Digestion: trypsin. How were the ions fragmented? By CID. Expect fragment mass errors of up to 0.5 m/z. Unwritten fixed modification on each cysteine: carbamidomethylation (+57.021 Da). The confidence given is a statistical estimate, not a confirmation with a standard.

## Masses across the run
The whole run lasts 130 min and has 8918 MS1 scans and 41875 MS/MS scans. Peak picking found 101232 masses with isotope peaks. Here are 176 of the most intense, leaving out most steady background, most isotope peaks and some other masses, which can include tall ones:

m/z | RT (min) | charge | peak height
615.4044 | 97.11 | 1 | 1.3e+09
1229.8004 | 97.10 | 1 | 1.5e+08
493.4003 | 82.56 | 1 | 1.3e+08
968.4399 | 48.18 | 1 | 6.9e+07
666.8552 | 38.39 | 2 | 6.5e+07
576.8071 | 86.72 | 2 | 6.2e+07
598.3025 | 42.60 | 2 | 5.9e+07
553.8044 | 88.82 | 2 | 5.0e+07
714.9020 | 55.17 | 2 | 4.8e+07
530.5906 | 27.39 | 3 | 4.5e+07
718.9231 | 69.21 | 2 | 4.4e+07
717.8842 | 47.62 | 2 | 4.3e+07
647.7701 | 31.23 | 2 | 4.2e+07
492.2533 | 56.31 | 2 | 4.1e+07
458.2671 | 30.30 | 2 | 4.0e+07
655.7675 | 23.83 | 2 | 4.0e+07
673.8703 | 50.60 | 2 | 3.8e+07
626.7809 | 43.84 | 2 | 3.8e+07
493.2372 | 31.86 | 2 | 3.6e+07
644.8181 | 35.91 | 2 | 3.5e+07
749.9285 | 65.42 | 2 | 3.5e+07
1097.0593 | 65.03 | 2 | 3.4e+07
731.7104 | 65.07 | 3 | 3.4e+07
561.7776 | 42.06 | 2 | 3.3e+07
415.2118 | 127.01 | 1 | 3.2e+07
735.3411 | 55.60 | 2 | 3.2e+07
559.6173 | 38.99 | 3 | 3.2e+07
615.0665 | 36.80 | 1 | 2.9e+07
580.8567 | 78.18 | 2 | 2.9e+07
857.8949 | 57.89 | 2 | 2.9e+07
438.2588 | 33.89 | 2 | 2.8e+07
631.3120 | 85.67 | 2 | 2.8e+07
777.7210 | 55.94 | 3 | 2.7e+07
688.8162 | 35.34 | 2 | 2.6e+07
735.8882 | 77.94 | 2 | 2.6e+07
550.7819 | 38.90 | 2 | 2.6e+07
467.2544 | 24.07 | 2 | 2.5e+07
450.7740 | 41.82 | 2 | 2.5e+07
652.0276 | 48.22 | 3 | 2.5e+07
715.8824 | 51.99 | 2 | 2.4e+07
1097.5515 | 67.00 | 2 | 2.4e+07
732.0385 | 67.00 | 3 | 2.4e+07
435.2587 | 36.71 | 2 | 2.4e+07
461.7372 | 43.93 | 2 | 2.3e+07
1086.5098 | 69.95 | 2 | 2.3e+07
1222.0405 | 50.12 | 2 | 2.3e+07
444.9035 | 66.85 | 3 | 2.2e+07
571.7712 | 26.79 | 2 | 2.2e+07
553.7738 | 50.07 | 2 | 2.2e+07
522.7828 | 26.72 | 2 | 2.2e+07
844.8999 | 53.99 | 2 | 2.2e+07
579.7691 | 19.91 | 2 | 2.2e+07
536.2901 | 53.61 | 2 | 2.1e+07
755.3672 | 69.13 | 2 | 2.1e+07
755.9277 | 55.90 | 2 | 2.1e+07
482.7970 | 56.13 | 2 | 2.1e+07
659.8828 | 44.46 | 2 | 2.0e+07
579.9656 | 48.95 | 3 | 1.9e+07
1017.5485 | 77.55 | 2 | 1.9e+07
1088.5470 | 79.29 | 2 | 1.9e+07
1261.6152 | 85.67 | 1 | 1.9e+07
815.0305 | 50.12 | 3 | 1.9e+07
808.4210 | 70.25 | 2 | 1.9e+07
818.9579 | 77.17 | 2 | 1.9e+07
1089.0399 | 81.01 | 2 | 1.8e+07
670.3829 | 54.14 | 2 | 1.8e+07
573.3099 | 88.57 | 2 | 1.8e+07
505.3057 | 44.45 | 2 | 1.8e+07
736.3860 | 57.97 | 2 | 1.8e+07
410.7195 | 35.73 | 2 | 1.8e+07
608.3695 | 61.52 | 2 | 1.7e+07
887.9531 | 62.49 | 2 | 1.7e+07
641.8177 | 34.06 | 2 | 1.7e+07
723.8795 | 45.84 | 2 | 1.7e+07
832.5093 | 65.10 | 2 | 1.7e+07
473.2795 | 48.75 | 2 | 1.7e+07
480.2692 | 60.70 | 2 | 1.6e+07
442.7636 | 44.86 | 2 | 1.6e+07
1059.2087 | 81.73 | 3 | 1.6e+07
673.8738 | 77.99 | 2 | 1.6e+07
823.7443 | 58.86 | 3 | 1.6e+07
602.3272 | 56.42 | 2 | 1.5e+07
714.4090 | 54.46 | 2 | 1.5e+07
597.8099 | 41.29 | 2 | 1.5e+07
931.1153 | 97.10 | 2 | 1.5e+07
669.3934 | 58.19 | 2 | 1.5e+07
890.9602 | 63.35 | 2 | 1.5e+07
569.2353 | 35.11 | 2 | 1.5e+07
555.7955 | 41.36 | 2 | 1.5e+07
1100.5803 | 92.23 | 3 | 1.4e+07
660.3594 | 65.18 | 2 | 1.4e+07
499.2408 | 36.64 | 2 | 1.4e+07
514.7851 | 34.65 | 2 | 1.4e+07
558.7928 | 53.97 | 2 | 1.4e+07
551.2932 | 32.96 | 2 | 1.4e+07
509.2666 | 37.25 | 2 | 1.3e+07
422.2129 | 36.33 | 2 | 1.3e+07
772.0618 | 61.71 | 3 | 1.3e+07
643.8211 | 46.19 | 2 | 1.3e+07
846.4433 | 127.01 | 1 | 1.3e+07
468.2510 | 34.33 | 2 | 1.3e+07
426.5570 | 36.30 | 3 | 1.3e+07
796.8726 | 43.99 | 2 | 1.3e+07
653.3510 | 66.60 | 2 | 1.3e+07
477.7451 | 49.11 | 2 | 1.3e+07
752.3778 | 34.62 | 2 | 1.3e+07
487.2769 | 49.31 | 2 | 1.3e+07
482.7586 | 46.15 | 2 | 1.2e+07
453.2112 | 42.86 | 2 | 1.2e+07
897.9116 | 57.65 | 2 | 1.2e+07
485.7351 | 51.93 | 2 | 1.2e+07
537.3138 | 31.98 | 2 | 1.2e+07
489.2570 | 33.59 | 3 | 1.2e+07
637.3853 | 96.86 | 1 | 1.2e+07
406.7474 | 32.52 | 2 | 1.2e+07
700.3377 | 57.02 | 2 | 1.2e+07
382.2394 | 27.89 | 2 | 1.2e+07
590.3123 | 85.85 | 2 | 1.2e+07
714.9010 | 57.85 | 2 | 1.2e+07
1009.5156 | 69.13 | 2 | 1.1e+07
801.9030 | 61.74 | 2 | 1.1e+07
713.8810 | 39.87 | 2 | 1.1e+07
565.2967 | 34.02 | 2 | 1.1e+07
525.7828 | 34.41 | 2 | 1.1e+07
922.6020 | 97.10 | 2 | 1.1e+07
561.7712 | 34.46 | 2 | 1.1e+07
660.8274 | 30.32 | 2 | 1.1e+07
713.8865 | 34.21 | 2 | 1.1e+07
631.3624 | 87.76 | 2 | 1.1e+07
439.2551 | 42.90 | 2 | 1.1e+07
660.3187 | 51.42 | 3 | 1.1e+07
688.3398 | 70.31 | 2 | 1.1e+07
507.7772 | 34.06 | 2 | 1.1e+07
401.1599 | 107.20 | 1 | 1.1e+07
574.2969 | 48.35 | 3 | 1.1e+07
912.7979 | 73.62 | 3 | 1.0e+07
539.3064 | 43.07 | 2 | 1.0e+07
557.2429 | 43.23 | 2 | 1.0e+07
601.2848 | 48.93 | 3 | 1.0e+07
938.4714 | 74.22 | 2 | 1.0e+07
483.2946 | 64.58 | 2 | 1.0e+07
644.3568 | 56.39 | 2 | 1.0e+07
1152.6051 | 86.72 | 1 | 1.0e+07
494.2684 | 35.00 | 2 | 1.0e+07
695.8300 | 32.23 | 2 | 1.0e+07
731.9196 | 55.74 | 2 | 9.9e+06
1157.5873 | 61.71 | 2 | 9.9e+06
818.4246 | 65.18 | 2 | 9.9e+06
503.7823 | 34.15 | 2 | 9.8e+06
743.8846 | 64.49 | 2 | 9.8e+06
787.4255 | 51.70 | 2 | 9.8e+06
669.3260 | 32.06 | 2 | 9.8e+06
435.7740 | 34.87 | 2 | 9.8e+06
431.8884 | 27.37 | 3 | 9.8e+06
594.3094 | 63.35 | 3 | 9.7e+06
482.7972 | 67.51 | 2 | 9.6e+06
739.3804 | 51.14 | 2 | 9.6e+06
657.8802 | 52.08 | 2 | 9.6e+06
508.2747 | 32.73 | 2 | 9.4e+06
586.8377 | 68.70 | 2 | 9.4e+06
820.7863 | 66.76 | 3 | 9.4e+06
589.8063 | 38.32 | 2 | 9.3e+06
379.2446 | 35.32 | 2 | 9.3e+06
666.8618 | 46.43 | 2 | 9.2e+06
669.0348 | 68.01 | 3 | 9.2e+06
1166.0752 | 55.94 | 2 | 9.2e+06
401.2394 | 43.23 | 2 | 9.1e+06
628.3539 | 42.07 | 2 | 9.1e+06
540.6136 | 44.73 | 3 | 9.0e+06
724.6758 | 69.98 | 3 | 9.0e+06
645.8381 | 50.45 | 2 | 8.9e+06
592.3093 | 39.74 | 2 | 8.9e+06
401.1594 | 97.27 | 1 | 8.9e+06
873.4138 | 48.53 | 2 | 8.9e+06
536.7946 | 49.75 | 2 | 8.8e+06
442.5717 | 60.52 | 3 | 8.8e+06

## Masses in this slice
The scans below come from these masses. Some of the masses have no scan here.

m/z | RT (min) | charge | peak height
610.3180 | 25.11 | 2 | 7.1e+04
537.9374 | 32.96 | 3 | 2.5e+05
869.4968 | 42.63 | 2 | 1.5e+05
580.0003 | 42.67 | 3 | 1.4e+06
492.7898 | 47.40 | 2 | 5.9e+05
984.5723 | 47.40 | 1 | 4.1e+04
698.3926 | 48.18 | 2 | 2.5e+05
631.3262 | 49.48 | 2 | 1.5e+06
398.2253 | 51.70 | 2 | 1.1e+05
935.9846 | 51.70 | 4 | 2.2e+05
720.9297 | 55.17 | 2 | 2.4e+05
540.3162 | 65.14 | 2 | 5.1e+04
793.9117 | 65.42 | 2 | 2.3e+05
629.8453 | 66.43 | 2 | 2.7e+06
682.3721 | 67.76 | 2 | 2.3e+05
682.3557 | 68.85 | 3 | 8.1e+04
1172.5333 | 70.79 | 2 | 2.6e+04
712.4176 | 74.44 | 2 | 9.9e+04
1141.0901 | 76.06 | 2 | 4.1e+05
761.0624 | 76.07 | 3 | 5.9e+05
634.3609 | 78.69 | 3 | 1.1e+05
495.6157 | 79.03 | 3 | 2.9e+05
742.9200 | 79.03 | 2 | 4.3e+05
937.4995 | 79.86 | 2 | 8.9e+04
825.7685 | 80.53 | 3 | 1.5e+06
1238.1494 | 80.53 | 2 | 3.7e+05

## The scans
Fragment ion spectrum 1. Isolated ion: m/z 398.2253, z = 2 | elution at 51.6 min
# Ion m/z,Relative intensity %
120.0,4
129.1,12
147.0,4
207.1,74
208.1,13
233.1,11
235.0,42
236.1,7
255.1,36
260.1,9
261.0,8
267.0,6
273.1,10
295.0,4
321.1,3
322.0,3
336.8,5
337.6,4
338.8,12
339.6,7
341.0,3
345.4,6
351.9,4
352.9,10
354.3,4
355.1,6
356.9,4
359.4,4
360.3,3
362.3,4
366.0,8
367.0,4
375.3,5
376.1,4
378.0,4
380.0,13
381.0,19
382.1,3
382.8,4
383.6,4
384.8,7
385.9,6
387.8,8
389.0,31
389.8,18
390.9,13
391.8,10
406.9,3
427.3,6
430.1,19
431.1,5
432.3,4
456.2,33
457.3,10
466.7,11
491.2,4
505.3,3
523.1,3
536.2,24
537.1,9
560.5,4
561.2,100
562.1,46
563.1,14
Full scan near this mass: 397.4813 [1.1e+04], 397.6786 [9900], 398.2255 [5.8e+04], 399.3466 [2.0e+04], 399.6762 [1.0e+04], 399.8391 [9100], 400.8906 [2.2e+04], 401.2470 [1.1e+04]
Annotated peaks:
y5 561.2
a2 207.1
y5 M+1 562.1
b2 235.0
prec-H2O(2+) 389.0
b5 536.2
y4 430.1
y1-H2O 129.1
b5 M+1 537.1
y2 260.1
b3 366.0
y4 M+1 431.1
immonium F 120.0
y1 147.0
Sequences that fit:
1) SFMGILK, 40%
2) another sequence or form, 60%

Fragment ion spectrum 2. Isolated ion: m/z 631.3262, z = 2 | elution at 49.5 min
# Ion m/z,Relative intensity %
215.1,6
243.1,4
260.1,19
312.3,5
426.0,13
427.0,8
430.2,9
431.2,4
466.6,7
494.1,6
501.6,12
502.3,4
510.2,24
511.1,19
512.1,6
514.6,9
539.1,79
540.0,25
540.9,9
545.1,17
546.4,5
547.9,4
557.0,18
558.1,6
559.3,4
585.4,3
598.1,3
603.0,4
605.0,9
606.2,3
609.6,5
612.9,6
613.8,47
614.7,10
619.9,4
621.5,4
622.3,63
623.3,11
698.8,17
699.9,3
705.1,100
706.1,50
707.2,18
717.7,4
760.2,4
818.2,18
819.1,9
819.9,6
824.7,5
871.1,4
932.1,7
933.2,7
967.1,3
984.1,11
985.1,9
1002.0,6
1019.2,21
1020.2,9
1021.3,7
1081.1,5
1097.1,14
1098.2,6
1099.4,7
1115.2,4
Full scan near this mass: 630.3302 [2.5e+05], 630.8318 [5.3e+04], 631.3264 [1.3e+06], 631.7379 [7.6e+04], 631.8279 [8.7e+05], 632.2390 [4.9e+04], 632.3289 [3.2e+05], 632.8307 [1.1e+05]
Annotated peaks:
y6 705.1
b5-H2O 539.1
prec-H2O(2+) 622.3
y6 M+1 706.1
b5-H2O M+1 540.0
y9(2+) 510.2
y9 1019.2
y2 260.1
y7 818.2
b5 557.0
y5 545.1
b4-H2O 426.0
y4 430.2
y9 M+1 1020.2
y7 M+1 819.1
y8(2+) 466.6
b5 M+1 558.1
a2 215.1
b8-H2O 871.1
Sequences that fit:
1) ELSNICDGILK, 99%

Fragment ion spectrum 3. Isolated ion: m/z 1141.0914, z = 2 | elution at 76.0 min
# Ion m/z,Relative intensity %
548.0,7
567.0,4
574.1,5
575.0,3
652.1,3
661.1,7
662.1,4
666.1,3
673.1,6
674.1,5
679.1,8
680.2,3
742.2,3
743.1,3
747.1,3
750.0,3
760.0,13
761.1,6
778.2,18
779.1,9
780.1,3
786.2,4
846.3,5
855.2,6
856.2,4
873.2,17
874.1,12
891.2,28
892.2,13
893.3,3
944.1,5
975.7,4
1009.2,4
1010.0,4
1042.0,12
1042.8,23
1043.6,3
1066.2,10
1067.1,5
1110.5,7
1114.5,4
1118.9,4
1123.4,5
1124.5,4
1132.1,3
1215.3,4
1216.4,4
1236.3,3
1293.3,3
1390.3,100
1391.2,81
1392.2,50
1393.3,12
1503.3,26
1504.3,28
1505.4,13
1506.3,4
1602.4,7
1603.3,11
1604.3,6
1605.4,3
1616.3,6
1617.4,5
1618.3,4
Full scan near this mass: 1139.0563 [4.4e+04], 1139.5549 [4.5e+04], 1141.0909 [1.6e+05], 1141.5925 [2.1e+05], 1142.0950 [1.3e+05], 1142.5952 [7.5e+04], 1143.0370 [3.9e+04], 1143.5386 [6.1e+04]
Annotated peaks:
y15 1390.3
y15 M+1 1391.2
b8 891.2
y16 M+1 1504.3
y16 1503.3
b7 778.2
b8-H2O 873.2
b8 M+1 892.2
b7-H2O 760.0
b8-H2O M+1 874.1
y11 1066.2
b7 M+1 779.1
b6 679.1
b5-H2O 548.0
b6-H2O 661.1
b7-H2O M+1 761.1
y11 M+1 1067.1
y10 1009.2
b12 1215.3
y13 1236.3
y14 1293.3
a7 750.0
b6 M+1 680.2
y6 652.1
Sequences that fit:
1) SSYDLIVLPGGLGGAQTFAASEK, 90%

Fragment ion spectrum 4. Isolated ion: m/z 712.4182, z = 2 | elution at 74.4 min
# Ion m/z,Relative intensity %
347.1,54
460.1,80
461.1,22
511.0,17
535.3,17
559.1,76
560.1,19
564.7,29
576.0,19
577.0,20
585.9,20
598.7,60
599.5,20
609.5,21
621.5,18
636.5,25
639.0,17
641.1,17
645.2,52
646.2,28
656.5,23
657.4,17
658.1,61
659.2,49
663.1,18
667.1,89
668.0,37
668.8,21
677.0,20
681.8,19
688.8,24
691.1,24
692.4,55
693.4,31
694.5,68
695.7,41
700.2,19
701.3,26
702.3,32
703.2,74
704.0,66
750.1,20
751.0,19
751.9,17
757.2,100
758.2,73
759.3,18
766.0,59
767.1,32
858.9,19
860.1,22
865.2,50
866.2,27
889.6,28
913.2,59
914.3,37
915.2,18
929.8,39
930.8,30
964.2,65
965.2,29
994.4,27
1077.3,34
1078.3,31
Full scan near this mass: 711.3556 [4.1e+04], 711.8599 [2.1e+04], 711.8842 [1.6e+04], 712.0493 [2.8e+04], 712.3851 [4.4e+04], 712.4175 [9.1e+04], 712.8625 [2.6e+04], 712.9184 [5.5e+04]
Annotated peaks:
y7 757.2
b7 667.1
y4 460.1
y5 559.1
prec-H2O(2+) 703.2
b10 964.2
y6 658.1
b8 766.0
y9 913.2
y3 347.1
b9 865.2
y9 M+1 914.3
b7 M+1 668.0
b11 1077.3
b8 M+1 767.1
y11(2+) 564.7
b10 M+1 965.2
b9 M+1 866.2
y4 M+1 461.1
y5 M+1 560.1
y6-NH3 641.1
b5 511.0
Sequences that fit:
1) [-17.0265]-QLASQGVVVVLTAR, 99%

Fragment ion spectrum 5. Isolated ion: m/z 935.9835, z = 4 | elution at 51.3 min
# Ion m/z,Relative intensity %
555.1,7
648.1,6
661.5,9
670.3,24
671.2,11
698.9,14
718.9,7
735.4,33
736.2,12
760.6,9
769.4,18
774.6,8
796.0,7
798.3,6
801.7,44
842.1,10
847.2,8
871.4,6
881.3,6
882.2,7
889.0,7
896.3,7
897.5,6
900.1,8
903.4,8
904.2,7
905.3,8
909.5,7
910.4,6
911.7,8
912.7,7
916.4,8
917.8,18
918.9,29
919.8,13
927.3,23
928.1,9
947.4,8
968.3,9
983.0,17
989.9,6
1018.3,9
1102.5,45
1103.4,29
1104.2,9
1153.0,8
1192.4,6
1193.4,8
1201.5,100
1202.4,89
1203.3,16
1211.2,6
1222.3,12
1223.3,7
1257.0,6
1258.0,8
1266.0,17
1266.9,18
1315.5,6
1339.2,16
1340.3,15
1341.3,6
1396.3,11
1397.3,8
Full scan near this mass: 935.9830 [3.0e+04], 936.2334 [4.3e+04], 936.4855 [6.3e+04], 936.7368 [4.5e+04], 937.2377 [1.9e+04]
Annotated peaks:
y24(2+) 1201.5
y22(2+) 1102.5
y24(3+) 801.7
y22(3+) 735.4
b12(2+) 670.3
y25(2+) 1266.0
y19(2+) 983.0
b12 1339.2
b12 M+1 1340.3
y13 1396.3
y8 842.1
y20(2+) 1018.3
y13 M+1 1397.3
y17(2+) 911.7
y23(2+) 1153.0
y18(2+) 947.4
y16(2+) 847.2
y26(2+) 1315.5
Sequences that fit:
1) [+42.0106]-AEESKKPEVAVEPTPAAAAEVVVPEAEKPAETPAEK, 90%

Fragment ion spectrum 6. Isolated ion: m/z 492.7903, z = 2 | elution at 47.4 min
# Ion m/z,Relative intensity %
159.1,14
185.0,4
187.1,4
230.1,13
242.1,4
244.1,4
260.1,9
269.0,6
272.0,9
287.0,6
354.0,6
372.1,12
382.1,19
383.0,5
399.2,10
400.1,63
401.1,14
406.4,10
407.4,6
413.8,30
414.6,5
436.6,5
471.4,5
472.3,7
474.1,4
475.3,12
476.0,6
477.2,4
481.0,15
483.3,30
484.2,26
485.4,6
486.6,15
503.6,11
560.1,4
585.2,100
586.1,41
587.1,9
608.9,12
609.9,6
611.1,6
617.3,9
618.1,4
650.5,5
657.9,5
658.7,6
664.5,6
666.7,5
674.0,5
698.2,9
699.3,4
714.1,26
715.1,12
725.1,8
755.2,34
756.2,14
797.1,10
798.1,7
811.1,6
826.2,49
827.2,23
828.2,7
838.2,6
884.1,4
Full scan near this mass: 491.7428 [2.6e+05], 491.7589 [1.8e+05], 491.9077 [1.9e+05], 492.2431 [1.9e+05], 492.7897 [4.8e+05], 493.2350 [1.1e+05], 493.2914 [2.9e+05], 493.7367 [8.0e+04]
Annotated peaks:
y5 585.2
b5 400.1
y8 826.2
y5 M+1 586.1
y7 755.2
y8(2+) 413.8
y8 M+1 827.2
b5-H2O 382.1
b5 M+1 401.1
b2 159.1
y7 M+1 756.2
b3 230.1
a5 372.1
y2 260.1
y6 698.2
b4 287.0
b9 838.2
b4-H2O 269.0
b5-H2O M+1 383.0
y6 M+1 699.3
y2-H2O 242.1
Sequences that fit:
1) SAAGLPIDLK, 95%

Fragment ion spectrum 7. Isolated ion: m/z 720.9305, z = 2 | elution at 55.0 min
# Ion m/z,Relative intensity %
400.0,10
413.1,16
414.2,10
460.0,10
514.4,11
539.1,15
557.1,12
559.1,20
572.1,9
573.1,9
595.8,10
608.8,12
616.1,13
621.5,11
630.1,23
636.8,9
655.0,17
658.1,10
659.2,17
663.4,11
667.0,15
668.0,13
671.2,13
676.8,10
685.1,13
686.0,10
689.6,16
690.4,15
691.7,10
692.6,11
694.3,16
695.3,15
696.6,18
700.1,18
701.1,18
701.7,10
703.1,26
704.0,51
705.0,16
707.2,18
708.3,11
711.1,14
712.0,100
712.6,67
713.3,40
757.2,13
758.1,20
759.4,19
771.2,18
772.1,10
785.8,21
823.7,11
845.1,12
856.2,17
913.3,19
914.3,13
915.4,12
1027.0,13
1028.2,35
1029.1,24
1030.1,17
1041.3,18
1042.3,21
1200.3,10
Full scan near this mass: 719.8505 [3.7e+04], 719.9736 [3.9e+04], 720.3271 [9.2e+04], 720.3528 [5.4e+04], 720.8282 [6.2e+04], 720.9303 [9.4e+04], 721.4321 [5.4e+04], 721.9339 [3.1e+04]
Against scan 4, the neutral mass is about 17.02 Da heavier. Shared peaks include scan 4's y4, y5, y6, y7 and y9.
Annotated peaks:
prec-H2O(2+) 712.0
prec-NH3(2+) 712.6
y5 559.1
y9 913.3
y10 1041.3
y8 856.2
b7-NH3 667.0
y9 M+1 914.3
y7 757.2
a6 557.1
y4 460.0
b4 400.0
y6 658.1
Sequences that fit:
1) QLASQGVVVVLTAR, 98%

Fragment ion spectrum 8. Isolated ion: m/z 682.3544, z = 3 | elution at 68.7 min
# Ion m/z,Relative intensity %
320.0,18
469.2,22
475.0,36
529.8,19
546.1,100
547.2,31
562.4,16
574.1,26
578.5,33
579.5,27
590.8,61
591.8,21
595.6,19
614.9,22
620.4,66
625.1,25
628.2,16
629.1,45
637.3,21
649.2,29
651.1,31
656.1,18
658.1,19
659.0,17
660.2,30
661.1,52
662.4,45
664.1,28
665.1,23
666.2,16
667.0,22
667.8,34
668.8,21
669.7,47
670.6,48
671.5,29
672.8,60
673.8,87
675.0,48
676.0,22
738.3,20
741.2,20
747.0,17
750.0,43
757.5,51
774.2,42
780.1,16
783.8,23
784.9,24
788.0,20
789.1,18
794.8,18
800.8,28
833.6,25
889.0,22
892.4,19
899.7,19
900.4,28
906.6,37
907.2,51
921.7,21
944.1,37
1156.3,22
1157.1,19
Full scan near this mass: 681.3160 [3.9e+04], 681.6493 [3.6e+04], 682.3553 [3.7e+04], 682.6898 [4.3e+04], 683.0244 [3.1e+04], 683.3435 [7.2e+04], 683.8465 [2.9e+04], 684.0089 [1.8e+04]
Annotated peaks:
y5 546.1
b13-H2O(2+) 620.4
b13(2+) 629.1
b15(2+) 750.0
b10 944.1
b12(2+) 578.5
y5 M+1 547.2
b18(2+) 900.4
y8 889.0
b12 1156.3
y18(2+) 921.7
y7 788.0
b15-H2O(2+) 741.2
b12 M+1 1157.1
y6-NH3 658.1
Sequences that fit:
1) TTADTAGNVLLVTIEGNEAR, 55%
2) another sequence or form, 45%

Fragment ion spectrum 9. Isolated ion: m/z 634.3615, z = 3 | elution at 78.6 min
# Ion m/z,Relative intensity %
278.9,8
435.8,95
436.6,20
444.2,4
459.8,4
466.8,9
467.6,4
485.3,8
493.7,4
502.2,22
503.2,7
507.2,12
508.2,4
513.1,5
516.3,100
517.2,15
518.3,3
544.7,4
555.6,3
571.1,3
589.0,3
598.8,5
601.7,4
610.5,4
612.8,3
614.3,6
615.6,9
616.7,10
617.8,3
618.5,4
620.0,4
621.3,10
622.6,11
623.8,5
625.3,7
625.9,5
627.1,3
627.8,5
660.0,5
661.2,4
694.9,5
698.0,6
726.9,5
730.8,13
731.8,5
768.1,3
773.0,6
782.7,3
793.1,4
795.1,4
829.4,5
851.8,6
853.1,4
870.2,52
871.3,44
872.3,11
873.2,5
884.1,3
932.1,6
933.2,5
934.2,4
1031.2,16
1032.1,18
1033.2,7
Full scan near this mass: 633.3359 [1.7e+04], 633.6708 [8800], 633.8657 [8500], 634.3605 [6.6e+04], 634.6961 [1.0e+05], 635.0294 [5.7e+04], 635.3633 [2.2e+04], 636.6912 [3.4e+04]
Annotated peaks:
b10(2+) 516.3
y8(2+) 435.8
y8 870.2
b10 1031.2
b10-H2O(2+) 507.2
b12(2+) 621.3
b9(2+) 466.8
y9(2+) 485.3
b9 932.1
b7 698.0
y6 660.0
y5 513.1
Sequences that fit:
1) LGSHFGVSFVPLFPGLVK, 85%
2) another sequence or form, 15%

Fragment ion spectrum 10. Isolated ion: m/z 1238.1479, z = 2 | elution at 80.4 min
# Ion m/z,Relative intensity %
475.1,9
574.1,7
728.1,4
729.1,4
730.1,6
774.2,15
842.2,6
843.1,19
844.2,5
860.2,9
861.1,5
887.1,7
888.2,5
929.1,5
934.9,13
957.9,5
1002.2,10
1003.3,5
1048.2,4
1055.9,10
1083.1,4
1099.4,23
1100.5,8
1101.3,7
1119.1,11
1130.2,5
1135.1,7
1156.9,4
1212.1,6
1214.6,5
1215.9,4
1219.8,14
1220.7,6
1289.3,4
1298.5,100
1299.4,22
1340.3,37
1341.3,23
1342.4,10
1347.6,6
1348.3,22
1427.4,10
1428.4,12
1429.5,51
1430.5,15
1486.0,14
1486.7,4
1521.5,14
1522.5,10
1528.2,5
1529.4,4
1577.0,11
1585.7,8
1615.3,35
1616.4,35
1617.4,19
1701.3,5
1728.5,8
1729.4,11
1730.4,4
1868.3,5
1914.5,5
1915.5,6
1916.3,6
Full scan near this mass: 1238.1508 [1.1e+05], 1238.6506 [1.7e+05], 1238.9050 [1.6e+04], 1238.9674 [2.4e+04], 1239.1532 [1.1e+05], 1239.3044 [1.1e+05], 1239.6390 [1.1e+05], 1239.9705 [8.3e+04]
Annotated peaks:
y12 1340.3
y12 M+1 1341.3
y20(2+) 1099.4
b7-NH3 843.1
y7 774.2
y16 M+1 1729.4
y13 1427.4
y19(2+) 1055.9
y9 1002.2
b7 860.2
y4 475.1
y16 1728.5
b10 1135.1
y5 574.1
y8 887.1
b6-NH3 730.1
b7-H2O 842.2
y9 M+1 1003.3
b7-NH3 M+1 844.2
b8-H2O 929.1
y17(2+) 957.9
y10 1130.2
b7 M+1 861.1
y8 M+1 888.2
b6-H2O 729.1
b9 1048.2
Sequences that fit:
1) YNSPVWISTSPIQDISLVQATR, 99%

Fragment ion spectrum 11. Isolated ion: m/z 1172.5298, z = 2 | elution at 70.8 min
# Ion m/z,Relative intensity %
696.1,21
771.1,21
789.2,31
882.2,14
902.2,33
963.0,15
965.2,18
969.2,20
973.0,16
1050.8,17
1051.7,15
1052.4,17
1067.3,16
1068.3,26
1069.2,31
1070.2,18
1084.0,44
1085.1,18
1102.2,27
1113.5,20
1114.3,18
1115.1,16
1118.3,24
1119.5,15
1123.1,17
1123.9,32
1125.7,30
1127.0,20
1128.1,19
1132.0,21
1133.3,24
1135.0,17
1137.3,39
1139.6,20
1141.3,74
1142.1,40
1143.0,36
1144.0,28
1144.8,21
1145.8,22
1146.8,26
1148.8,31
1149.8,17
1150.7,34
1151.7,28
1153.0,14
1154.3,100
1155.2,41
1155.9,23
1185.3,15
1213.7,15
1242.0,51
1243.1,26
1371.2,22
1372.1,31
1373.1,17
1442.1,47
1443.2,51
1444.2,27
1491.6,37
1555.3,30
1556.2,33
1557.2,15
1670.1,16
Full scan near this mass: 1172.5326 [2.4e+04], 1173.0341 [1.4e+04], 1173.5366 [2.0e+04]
Annotated peaks:
y9 1141.3
y12 M+1 1443.2
y12 1442.1
y8 1084.0
b9 902.2
b8 789.2
y13 1555.3
b11 1102.2
y11 1371.2
y5 696.1
b8-H2O 771.1
y7 969.2
y8 M+1 1085.1
b10 973.0
b12-H2O 1185.3
y6 882.2
Sequences that fit:
1) MLSADTAVIAETGDSWFNCQK, 50%
2) MLASDTAVIAETGDSWFNCQK, 10%
3) another sequence or form, 40%
Different peptides fit this precursor.

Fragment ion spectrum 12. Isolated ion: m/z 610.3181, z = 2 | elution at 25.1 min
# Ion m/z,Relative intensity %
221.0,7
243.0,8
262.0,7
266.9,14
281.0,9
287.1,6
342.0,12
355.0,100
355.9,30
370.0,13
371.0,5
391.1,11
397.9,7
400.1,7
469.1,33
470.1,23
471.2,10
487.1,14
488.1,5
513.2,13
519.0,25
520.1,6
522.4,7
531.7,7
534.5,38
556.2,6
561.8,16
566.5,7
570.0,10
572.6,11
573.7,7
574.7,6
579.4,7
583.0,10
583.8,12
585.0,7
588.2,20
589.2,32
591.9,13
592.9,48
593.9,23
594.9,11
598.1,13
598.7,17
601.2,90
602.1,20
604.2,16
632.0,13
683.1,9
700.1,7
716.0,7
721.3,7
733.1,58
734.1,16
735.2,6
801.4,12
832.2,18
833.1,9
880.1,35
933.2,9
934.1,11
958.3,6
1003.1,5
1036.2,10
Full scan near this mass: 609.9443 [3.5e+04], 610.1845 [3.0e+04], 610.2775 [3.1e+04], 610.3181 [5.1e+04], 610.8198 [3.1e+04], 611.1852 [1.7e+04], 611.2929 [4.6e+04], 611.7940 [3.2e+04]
Annotated peaks:
prec-H2O(2+) 601.2
y6 733.1
b6-H2O 469.1
y4 519.0
b7 588.2
y7 832.2
y6 M+1 734.1
b6 487.1
b5-H2O 370.0
y5 632.0
y3 391.1
b7-H2O 570.0
y8 933.2
b8-H2O 683.1
y7 M+1 833.1
y6-NH3 716.0
y2 262.0
b10 958.3
y4 M+1 520.1
b4 287.1
b6 M+1 488.1
Sequences that fit:
1) ASGATVTIQESR, 99%

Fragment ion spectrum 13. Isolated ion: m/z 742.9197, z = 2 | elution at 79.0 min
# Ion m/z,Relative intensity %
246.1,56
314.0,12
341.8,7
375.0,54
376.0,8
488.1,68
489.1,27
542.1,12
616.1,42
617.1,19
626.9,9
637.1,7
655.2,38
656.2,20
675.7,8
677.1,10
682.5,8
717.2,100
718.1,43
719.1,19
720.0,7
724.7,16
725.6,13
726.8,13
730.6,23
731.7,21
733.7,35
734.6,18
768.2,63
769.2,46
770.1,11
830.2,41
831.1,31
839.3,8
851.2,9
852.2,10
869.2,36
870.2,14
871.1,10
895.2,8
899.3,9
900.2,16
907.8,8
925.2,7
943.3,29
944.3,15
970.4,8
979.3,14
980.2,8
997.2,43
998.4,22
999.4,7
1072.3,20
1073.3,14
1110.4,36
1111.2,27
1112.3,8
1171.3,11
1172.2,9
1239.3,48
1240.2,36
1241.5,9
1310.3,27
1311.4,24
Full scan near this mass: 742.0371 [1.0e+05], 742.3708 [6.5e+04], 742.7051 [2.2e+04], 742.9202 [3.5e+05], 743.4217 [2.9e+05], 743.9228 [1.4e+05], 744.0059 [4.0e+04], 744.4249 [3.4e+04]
Annotated peaks:
y6 717.2
y4 488.1
b7 768.2
y2 246.1
y3 375.0
b11 1239.3
y6 M+1 718.1
b9 997.2
y5 616.1
y7 830.2
b6 655.2
b8 869.2
b11 M+1 1240.2
b10 1110.4
prec-H2O(2+) 733.7
y8 943.3
y4 M+1 489.1
b10 M+1 1111.2
b12 1310.3
b12 M+1 1311.4
b9 M+1 998.4
y9 1072.3
b6 M+1 656.2
y5 M+1 617.1
y8 M+1 944.3
y9 M+1 1073.3
b9-H2O 979.3
b8 M+1 870.2
b5 542.1
b3 314.0
y10 1171.3
b8-H2O 851.2
y10 M+1 1172.2
y3 M+1 376.0
b9-H2O M+1 980.2
b6-H2O 637.1
y8-H2O 925.2
Sequences that fit:
1) AEIVELITQLEAR, 99%

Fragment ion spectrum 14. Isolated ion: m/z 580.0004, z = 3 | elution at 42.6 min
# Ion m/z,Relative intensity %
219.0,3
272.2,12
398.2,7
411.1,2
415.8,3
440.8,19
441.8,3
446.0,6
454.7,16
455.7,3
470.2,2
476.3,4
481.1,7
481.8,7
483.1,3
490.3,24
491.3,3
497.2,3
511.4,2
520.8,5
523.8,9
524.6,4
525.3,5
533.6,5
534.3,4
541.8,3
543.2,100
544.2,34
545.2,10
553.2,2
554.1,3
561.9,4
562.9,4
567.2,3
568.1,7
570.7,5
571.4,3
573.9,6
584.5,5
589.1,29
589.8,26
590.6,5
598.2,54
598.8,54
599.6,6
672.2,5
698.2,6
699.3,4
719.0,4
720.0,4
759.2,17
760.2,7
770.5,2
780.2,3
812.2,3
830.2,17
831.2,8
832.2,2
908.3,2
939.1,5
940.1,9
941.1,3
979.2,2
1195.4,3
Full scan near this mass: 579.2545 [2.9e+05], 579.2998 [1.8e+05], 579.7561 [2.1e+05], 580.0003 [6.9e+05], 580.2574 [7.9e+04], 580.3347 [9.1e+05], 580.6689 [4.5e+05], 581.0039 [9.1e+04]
Annotated peaks:
y5 543.2
b12(2+) 598.2
y5 M+1 544.2
b12-H2O(2+) 589.1
b10(2+) 490.3
y8 830.2
y7 759.2
b9(2+) 454.7
y5(2+) 272.2
y8 M+1 831.2
b8(2+) 398.2
y7 M+1 760.2
b7 698.2
y6 672.2
y10(2+) 520.8
y8(2+) 415.8
b5 483.1
b6-NH3 567.2
b9 908.3
Sequences that fit:
1) KLIGATNPLASEPGTIR, 50%
2) KIIGATNPLASEPGTIR, 50%
Mass alone cannot separate the I and L versions.

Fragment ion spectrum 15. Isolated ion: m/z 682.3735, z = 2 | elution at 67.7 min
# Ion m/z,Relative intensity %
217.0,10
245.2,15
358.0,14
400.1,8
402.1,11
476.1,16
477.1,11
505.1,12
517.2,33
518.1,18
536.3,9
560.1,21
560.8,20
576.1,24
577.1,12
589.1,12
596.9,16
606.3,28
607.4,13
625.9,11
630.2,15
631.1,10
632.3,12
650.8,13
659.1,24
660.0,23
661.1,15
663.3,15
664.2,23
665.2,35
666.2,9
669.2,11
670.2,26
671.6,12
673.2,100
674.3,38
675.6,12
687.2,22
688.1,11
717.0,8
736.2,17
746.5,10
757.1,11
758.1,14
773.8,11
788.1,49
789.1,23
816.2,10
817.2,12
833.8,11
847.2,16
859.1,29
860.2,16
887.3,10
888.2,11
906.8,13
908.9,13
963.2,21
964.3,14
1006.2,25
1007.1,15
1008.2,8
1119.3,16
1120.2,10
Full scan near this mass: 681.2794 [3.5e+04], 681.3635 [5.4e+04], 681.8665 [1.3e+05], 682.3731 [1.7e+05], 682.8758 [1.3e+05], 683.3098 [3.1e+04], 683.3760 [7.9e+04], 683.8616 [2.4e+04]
Annotated peaks:
prec-H2O(2+) 673.2
y7 788.1
y4 517.2
y8 859.1
y9 1006.2
b5 576.1
b6-H2O 659.1
y7 M+1 789.1
y6 687.2
y10(2+) 560.1
b8 847.2
y8 M+1 860.2
y10 1119.3
y9 M+1 1007.1
y5 630.2
b3 358.0
b5 M+1 577.1
b4 505.1
y6 M+1 688.1
y3 402.1
y10 M+1 1120.2
Sequences that fit:
1) MILFATGIDNIR, 70%
2) MILFATGLDNIR, 25%
Mass alone cannot separate the I and L versions.

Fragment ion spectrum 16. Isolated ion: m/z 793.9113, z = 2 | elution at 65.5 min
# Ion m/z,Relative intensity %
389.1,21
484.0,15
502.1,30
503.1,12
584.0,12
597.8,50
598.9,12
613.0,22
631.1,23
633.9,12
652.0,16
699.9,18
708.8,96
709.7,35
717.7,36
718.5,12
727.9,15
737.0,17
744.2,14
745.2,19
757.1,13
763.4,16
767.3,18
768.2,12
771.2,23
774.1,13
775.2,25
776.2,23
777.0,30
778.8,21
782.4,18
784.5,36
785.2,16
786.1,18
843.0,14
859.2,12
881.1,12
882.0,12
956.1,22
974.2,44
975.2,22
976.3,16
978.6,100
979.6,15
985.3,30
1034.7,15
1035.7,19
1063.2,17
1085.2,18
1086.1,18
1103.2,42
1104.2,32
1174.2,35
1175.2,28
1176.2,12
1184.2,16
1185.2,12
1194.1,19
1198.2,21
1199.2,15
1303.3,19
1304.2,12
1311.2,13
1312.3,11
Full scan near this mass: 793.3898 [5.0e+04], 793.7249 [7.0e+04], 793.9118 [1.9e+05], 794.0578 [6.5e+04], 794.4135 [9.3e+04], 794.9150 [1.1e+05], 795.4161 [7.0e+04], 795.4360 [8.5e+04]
Annotated peaks:
y12(2+) 708.8
y8 974.2
y9 1103.2
prec-H2O(2+) 784.5
y10 1174.2
y9 M+1 1104.2
y4 502.1
y10 M+1 1175.2
y5 631.1
y8 M+1 975.2
b6 613.0
b9 956.1
y3 389.1
b11 1198.2
y11 1303.3
b10 1085.2
b5 484.0
b7 727.9
b11 M+1 1199.2
b8 843.0
y6 744.2
y7 859.2
y11 M+1 1304.2
y4 M+1 503.1
Sequences that fit:
1) AVLEAEDDLELLEK, 99%

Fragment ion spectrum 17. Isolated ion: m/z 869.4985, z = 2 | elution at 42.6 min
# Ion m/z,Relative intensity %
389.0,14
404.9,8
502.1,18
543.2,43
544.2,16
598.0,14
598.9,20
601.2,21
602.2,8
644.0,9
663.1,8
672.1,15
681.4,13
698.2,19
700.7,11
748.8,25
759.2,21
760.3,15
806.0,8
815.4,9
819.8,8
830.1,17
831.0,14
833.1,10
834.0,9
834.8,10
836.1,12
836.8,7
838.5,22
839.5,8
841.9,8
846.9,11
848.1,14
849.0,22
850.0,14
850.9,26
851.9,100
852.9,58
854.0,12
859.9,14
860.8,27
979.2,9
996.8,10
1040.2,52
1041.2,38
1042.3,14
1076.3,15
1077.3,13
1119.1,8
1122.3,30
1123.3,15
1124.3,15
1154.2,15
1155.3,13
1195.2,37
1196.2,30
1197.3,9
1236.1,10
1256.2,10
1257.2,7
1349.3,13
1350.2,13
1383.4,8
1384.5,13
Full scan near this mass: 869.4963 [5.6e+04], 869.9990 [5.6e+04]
Annotated peaks:
y10 1040.2
y5 543.2
y10 M+1 1041.2
b12 1195.2
b12 M+1 1196.2
y15(2+) 748.8
y7 759.2
b7 698.2
y8 830.1
y5 M+1 544.2
y11 1154.2
y6 672.1
y3 389.0
y11 M+1 1155.3
b10 979.2
y14 1383.4
Sequences that fit:
1) KLIGATNPLASEPGTIR, 50%
2) KIIGATNPLASEPGTIR, 50%
Mass alone cannot separate the I and L versions.

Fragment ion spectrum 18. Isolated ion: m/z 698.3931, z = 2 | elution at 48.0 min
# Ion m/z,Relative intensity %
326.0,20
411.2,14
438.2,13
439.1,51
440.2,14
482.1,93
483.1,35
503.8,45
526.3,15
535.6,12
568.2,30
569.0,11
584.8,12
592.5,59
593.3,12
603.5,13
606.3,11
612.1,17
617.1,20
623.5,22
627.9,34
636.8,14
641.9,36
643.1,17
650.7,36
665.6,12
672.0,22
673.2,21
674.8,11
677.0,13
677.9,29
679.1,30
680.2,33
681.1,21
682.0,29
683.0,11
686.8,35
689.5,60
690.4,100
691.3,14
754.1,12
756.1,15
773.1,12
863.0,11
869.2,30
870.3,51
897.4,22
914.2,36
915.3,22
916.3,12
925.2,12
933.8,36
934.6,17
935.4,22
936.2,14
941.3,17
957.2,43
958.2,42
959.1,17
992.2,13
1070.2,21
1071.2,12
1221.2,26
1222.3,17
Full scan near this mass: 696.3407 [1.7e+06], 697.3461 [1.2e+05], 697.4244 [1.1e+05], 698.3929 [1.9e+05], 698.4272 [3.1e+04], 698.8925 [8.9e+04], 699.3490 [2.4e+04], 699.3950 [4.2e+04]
Annotated peaks:
y4 482.1
prec-H2O(2+) 689.5
y10(2+) 592.5
y7 870.3
b4 439.1
y8 957.2
y11(2+) or y5 641.9
b8 914.2
y4 M+1 483.1
b8 M+1 915.3
y9 1070.2
b3 326.0
y6 756.1
b4 M+1 440.2
a4 411.2
y9(2+) 535.6
b7 754.1
y9 M+1 1071.2
Sequences that fit:
1) LVIISNNCPPLR, 99%

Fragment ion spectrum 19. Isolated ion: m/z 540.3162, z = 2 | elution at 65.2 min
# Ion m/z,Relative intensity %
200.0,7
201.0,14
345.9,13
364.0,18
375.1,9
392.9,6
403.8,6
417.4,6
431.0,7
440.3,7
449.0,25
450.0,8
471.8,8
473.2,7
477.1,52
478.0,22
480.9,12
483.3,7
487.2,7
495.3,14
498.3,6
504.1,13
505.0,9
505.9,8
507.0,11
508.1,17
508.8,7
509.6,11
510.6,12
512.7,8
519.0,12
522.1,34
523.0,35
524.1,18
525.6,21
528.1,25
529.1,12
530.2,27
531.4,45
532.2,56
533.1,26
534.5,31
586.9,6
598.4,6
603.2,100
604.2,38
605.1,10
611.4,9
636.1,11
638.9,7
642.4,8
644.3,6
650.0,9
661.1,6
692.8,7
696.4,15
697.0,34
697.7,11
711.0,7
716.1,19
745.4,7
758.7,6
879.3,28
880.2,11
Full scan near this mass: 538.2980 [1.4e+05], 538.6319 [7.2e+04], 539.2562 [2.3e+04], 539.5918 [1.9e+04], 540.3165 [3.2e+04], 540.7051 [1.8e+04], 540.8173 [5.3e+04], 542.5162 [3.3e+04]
Annotated peaks:
y5 603.2
prec-NH3(2+) 532.2
b4 477.1
prec-H2O(2+) 531.4
y5 M+1 604.2
y7 879.3
b4 M+1 478.0
b3 364.0
b2 201.0
b3-H2O 345.9
y7 M+1 880.2
y3-H2O 375.1
y7(2+) 440.3
y3 392.9
Sequences that fit:
1) ISYLPLAFR, 95%

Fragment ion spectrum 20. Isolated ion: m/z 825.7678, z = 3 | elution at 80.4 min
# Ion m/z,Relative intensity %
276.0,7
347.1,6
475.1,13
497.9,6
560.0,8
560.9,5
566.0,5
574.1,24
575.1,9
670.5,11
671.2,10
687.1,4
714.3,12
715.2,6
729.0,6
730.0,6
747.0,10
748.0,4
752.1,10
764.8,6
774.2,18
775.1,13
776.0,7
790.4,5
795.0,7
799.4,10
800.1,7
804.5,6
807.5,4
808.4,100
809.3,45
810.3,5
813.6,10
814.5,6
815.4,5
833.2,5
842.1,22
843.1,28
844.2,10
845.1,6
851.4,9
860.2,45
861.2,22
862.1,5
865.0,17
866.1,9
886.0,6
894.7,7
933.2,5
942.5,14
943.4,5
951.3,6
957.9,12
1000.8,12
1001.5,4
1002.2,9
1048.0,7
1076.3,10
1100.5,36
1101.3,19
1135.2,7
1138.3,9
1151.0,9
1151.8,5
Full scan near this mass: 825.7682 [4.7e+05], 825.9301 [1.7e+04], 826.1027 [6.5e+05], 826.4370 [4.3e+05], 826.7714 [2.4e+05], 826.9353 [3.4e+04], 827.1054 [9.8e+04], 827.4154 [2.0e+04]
Same neutral mass as scan 10, at another charge and at about the same time. The peaks in common include scan 10's b7, y4, y5, y7, y9 and y17(2+).
Annotated peaks:
y15(2+) 808.4
b7 860.2
b20(2+) 1100.5
y5 574.1
b7 M+1 861.2
y7 774.2
y16(2+) 865.0
b17-H2O(2+) 942.5
y4 475.1
y17(2+) 957.9
y13(2+) 714.3
b18(2+) 1000.8
y12(2+) 670.5
y15-H2O(2+) 799.4
b6 747.0
b21(2+) 1151.0
b15(2+) 851.4
y9 1002.2
y5 M+1 575.1
b16(2+) 894.7
y2 276.0
y3 347.1
b17(2+) 951.3
y14(2+) 764.8
y6 687.1
b6 M+1 748.0
Sequences that fit:
1) YNSPVWISTSPIQDISLVQATR, 99%

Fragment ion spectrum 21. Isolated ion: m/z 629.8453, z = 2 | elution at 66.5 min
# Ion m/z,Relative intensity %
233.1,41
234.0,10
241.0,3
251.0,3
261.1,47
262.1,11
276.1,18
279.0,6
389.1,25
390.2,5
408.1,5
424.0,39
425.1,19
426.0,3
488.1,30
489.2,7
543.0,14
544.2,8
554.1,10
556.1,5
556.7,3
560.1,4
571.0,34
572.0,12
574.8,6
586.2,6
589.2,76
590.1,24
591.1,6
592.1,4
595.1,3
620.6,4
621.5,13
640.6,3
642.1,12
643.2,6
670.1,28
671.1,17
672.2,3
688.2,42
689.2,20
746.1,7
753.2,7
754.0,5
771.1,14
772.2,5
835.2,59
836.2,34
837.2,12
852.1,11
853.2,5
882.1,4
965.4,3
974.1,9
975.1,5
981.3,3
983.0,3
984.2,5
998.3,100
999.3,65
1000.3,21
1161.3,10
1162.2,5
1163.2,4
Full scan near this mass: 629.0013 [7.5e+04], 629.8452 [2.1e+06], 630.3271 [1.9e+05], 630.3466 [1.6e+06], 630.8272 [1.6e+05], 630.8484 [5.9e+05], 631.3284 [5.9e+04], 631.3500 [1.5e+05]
Annotated peaks:
y8 998.3
y5 589.2
y8 M+1 999.3
y7 835.2
b2 261.1
y6 688.2
a2 233.1
b3 424.0
b4 571.0
y7 M+1 836.2
y4 488.1
b5 670.1
y3 389.1
y5 M+1 590.1
y6 M+1 689.2
y2 276.1
b6 771.1
a4 543.0
prec-NH3(2+) 621.5
a5 642.1
b4 M+1 572.0
b7-H2O 852.1
y9 1161.3
y4 M+1 489.2
b6-H2O 753.2
b7-H2O M+1 853.2
y9 M+1 1162.2
b6 M+1 772.2
y3 M+1 390.2
prec-H2O(2+) 620.6
b8-H2O 965.4
y8-NH3 981.3
Sequences that fit:
1) PYYFVTVLTR, 99%

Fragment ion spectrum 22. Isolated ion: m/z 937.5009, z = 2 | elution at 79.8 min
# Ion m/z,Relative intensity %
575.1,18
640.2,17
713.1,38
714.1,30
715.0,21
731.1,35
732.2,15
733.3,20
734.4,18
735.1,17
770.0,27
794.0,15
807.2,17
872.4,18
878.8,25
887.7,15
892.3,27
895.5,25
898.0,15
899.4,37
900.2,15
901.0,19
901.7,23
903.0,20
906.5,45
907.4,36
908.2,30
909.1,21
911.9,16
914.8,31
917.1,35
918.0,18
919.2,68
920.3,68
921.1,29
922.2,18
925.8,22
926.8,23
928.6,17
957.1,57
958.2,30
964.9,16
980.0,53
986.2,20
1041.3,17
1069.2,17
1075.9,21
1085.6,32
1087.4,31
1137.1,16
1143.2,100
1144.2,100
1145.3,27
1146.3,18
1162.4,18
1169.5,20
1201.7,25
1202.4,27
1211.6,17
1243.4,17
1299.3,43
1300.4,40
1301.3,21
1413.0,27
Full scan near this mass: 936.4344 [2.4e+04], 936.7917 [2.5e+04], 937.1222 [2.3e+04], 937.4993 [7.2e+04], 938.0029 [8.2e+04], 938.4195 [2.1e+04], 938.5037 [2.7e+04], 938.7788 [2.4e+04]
Annotated peaks:
y11 1143.2
y9 957.1
y13 1299.3
y13 M+1 1300.4
b7-H2O 713.1
b9 917.1
b7 731.1
y9 M+1 958.2
b8-H2O 770.0
b9 M+1 918.0
b5 575.1
y10-NH3 1069.2
b7 M+1 732.2
y8 900.2
Sequences that fit:
1) NFSLLGVGEGDDSPLLLK, 90%

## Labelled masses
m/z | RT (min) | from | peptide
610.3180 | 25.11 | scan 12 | ASGATVTIQESR
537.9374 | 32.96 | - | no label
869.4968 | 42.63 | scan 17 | KLIGATNPLASEPGTIR (I or L uncertain)
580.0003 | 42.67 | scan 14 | KLIGATNPLASEPGTIR (I or L uncertain)
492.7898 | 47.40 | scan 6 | SAAGLPIDLK
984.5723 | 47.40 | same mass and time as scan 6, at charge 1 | SAAGLPIDLK
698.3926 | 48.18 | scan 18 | LVIISNNCPPLR
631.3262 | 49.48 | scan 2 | ELSNICDGILK
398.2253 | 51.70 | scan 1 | SFMGILK (only a guess)
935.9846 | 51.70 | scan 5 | [+42.0106]-AEESKKPEVAVEPTPAAAAEVVVPEAEKPAETPAEK
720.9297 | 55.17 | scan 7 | QLASQGVVVVLTAR
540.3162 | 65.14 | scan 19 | ISYLPLAFR
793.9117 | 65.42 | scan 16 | AVLEAEDDLELLEK
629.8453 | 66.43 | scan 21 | PYYFVTVLTR
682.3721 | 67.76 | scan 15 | MILFATGIDNIR (I or L uncertain)
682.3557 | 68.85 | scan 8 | TTADTAGNVLLVTIEGNEAR (uncertain)
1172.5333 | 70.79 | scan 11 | MLSADTAVIAETGDSWFNCQK (uncertain)
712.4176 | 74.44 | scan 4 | [-17.0265]-QLASQGVVVVLTAR
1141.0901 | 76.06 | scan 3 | SSYDLIVLPGGLGGAQTFAASEK
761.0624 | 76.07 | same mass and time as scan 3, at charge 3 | SSYDLIVLPGGLGGAQTFAASEK
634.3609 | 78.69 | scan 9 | LGSHFGVSFVPLFPGLVK
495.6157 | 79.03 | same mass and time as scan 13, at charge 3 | AEIVELITQLEAR
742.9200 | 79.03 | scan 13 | AEIVELITQLEAR
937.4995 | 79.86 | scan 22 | NFSLLGVGEGDDSPLLLK
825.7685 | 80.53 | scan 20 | YNSPVWISTSPIQDISLVQATR
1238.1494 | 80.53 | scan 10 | YNSPVWISTSPIQDISLVQATR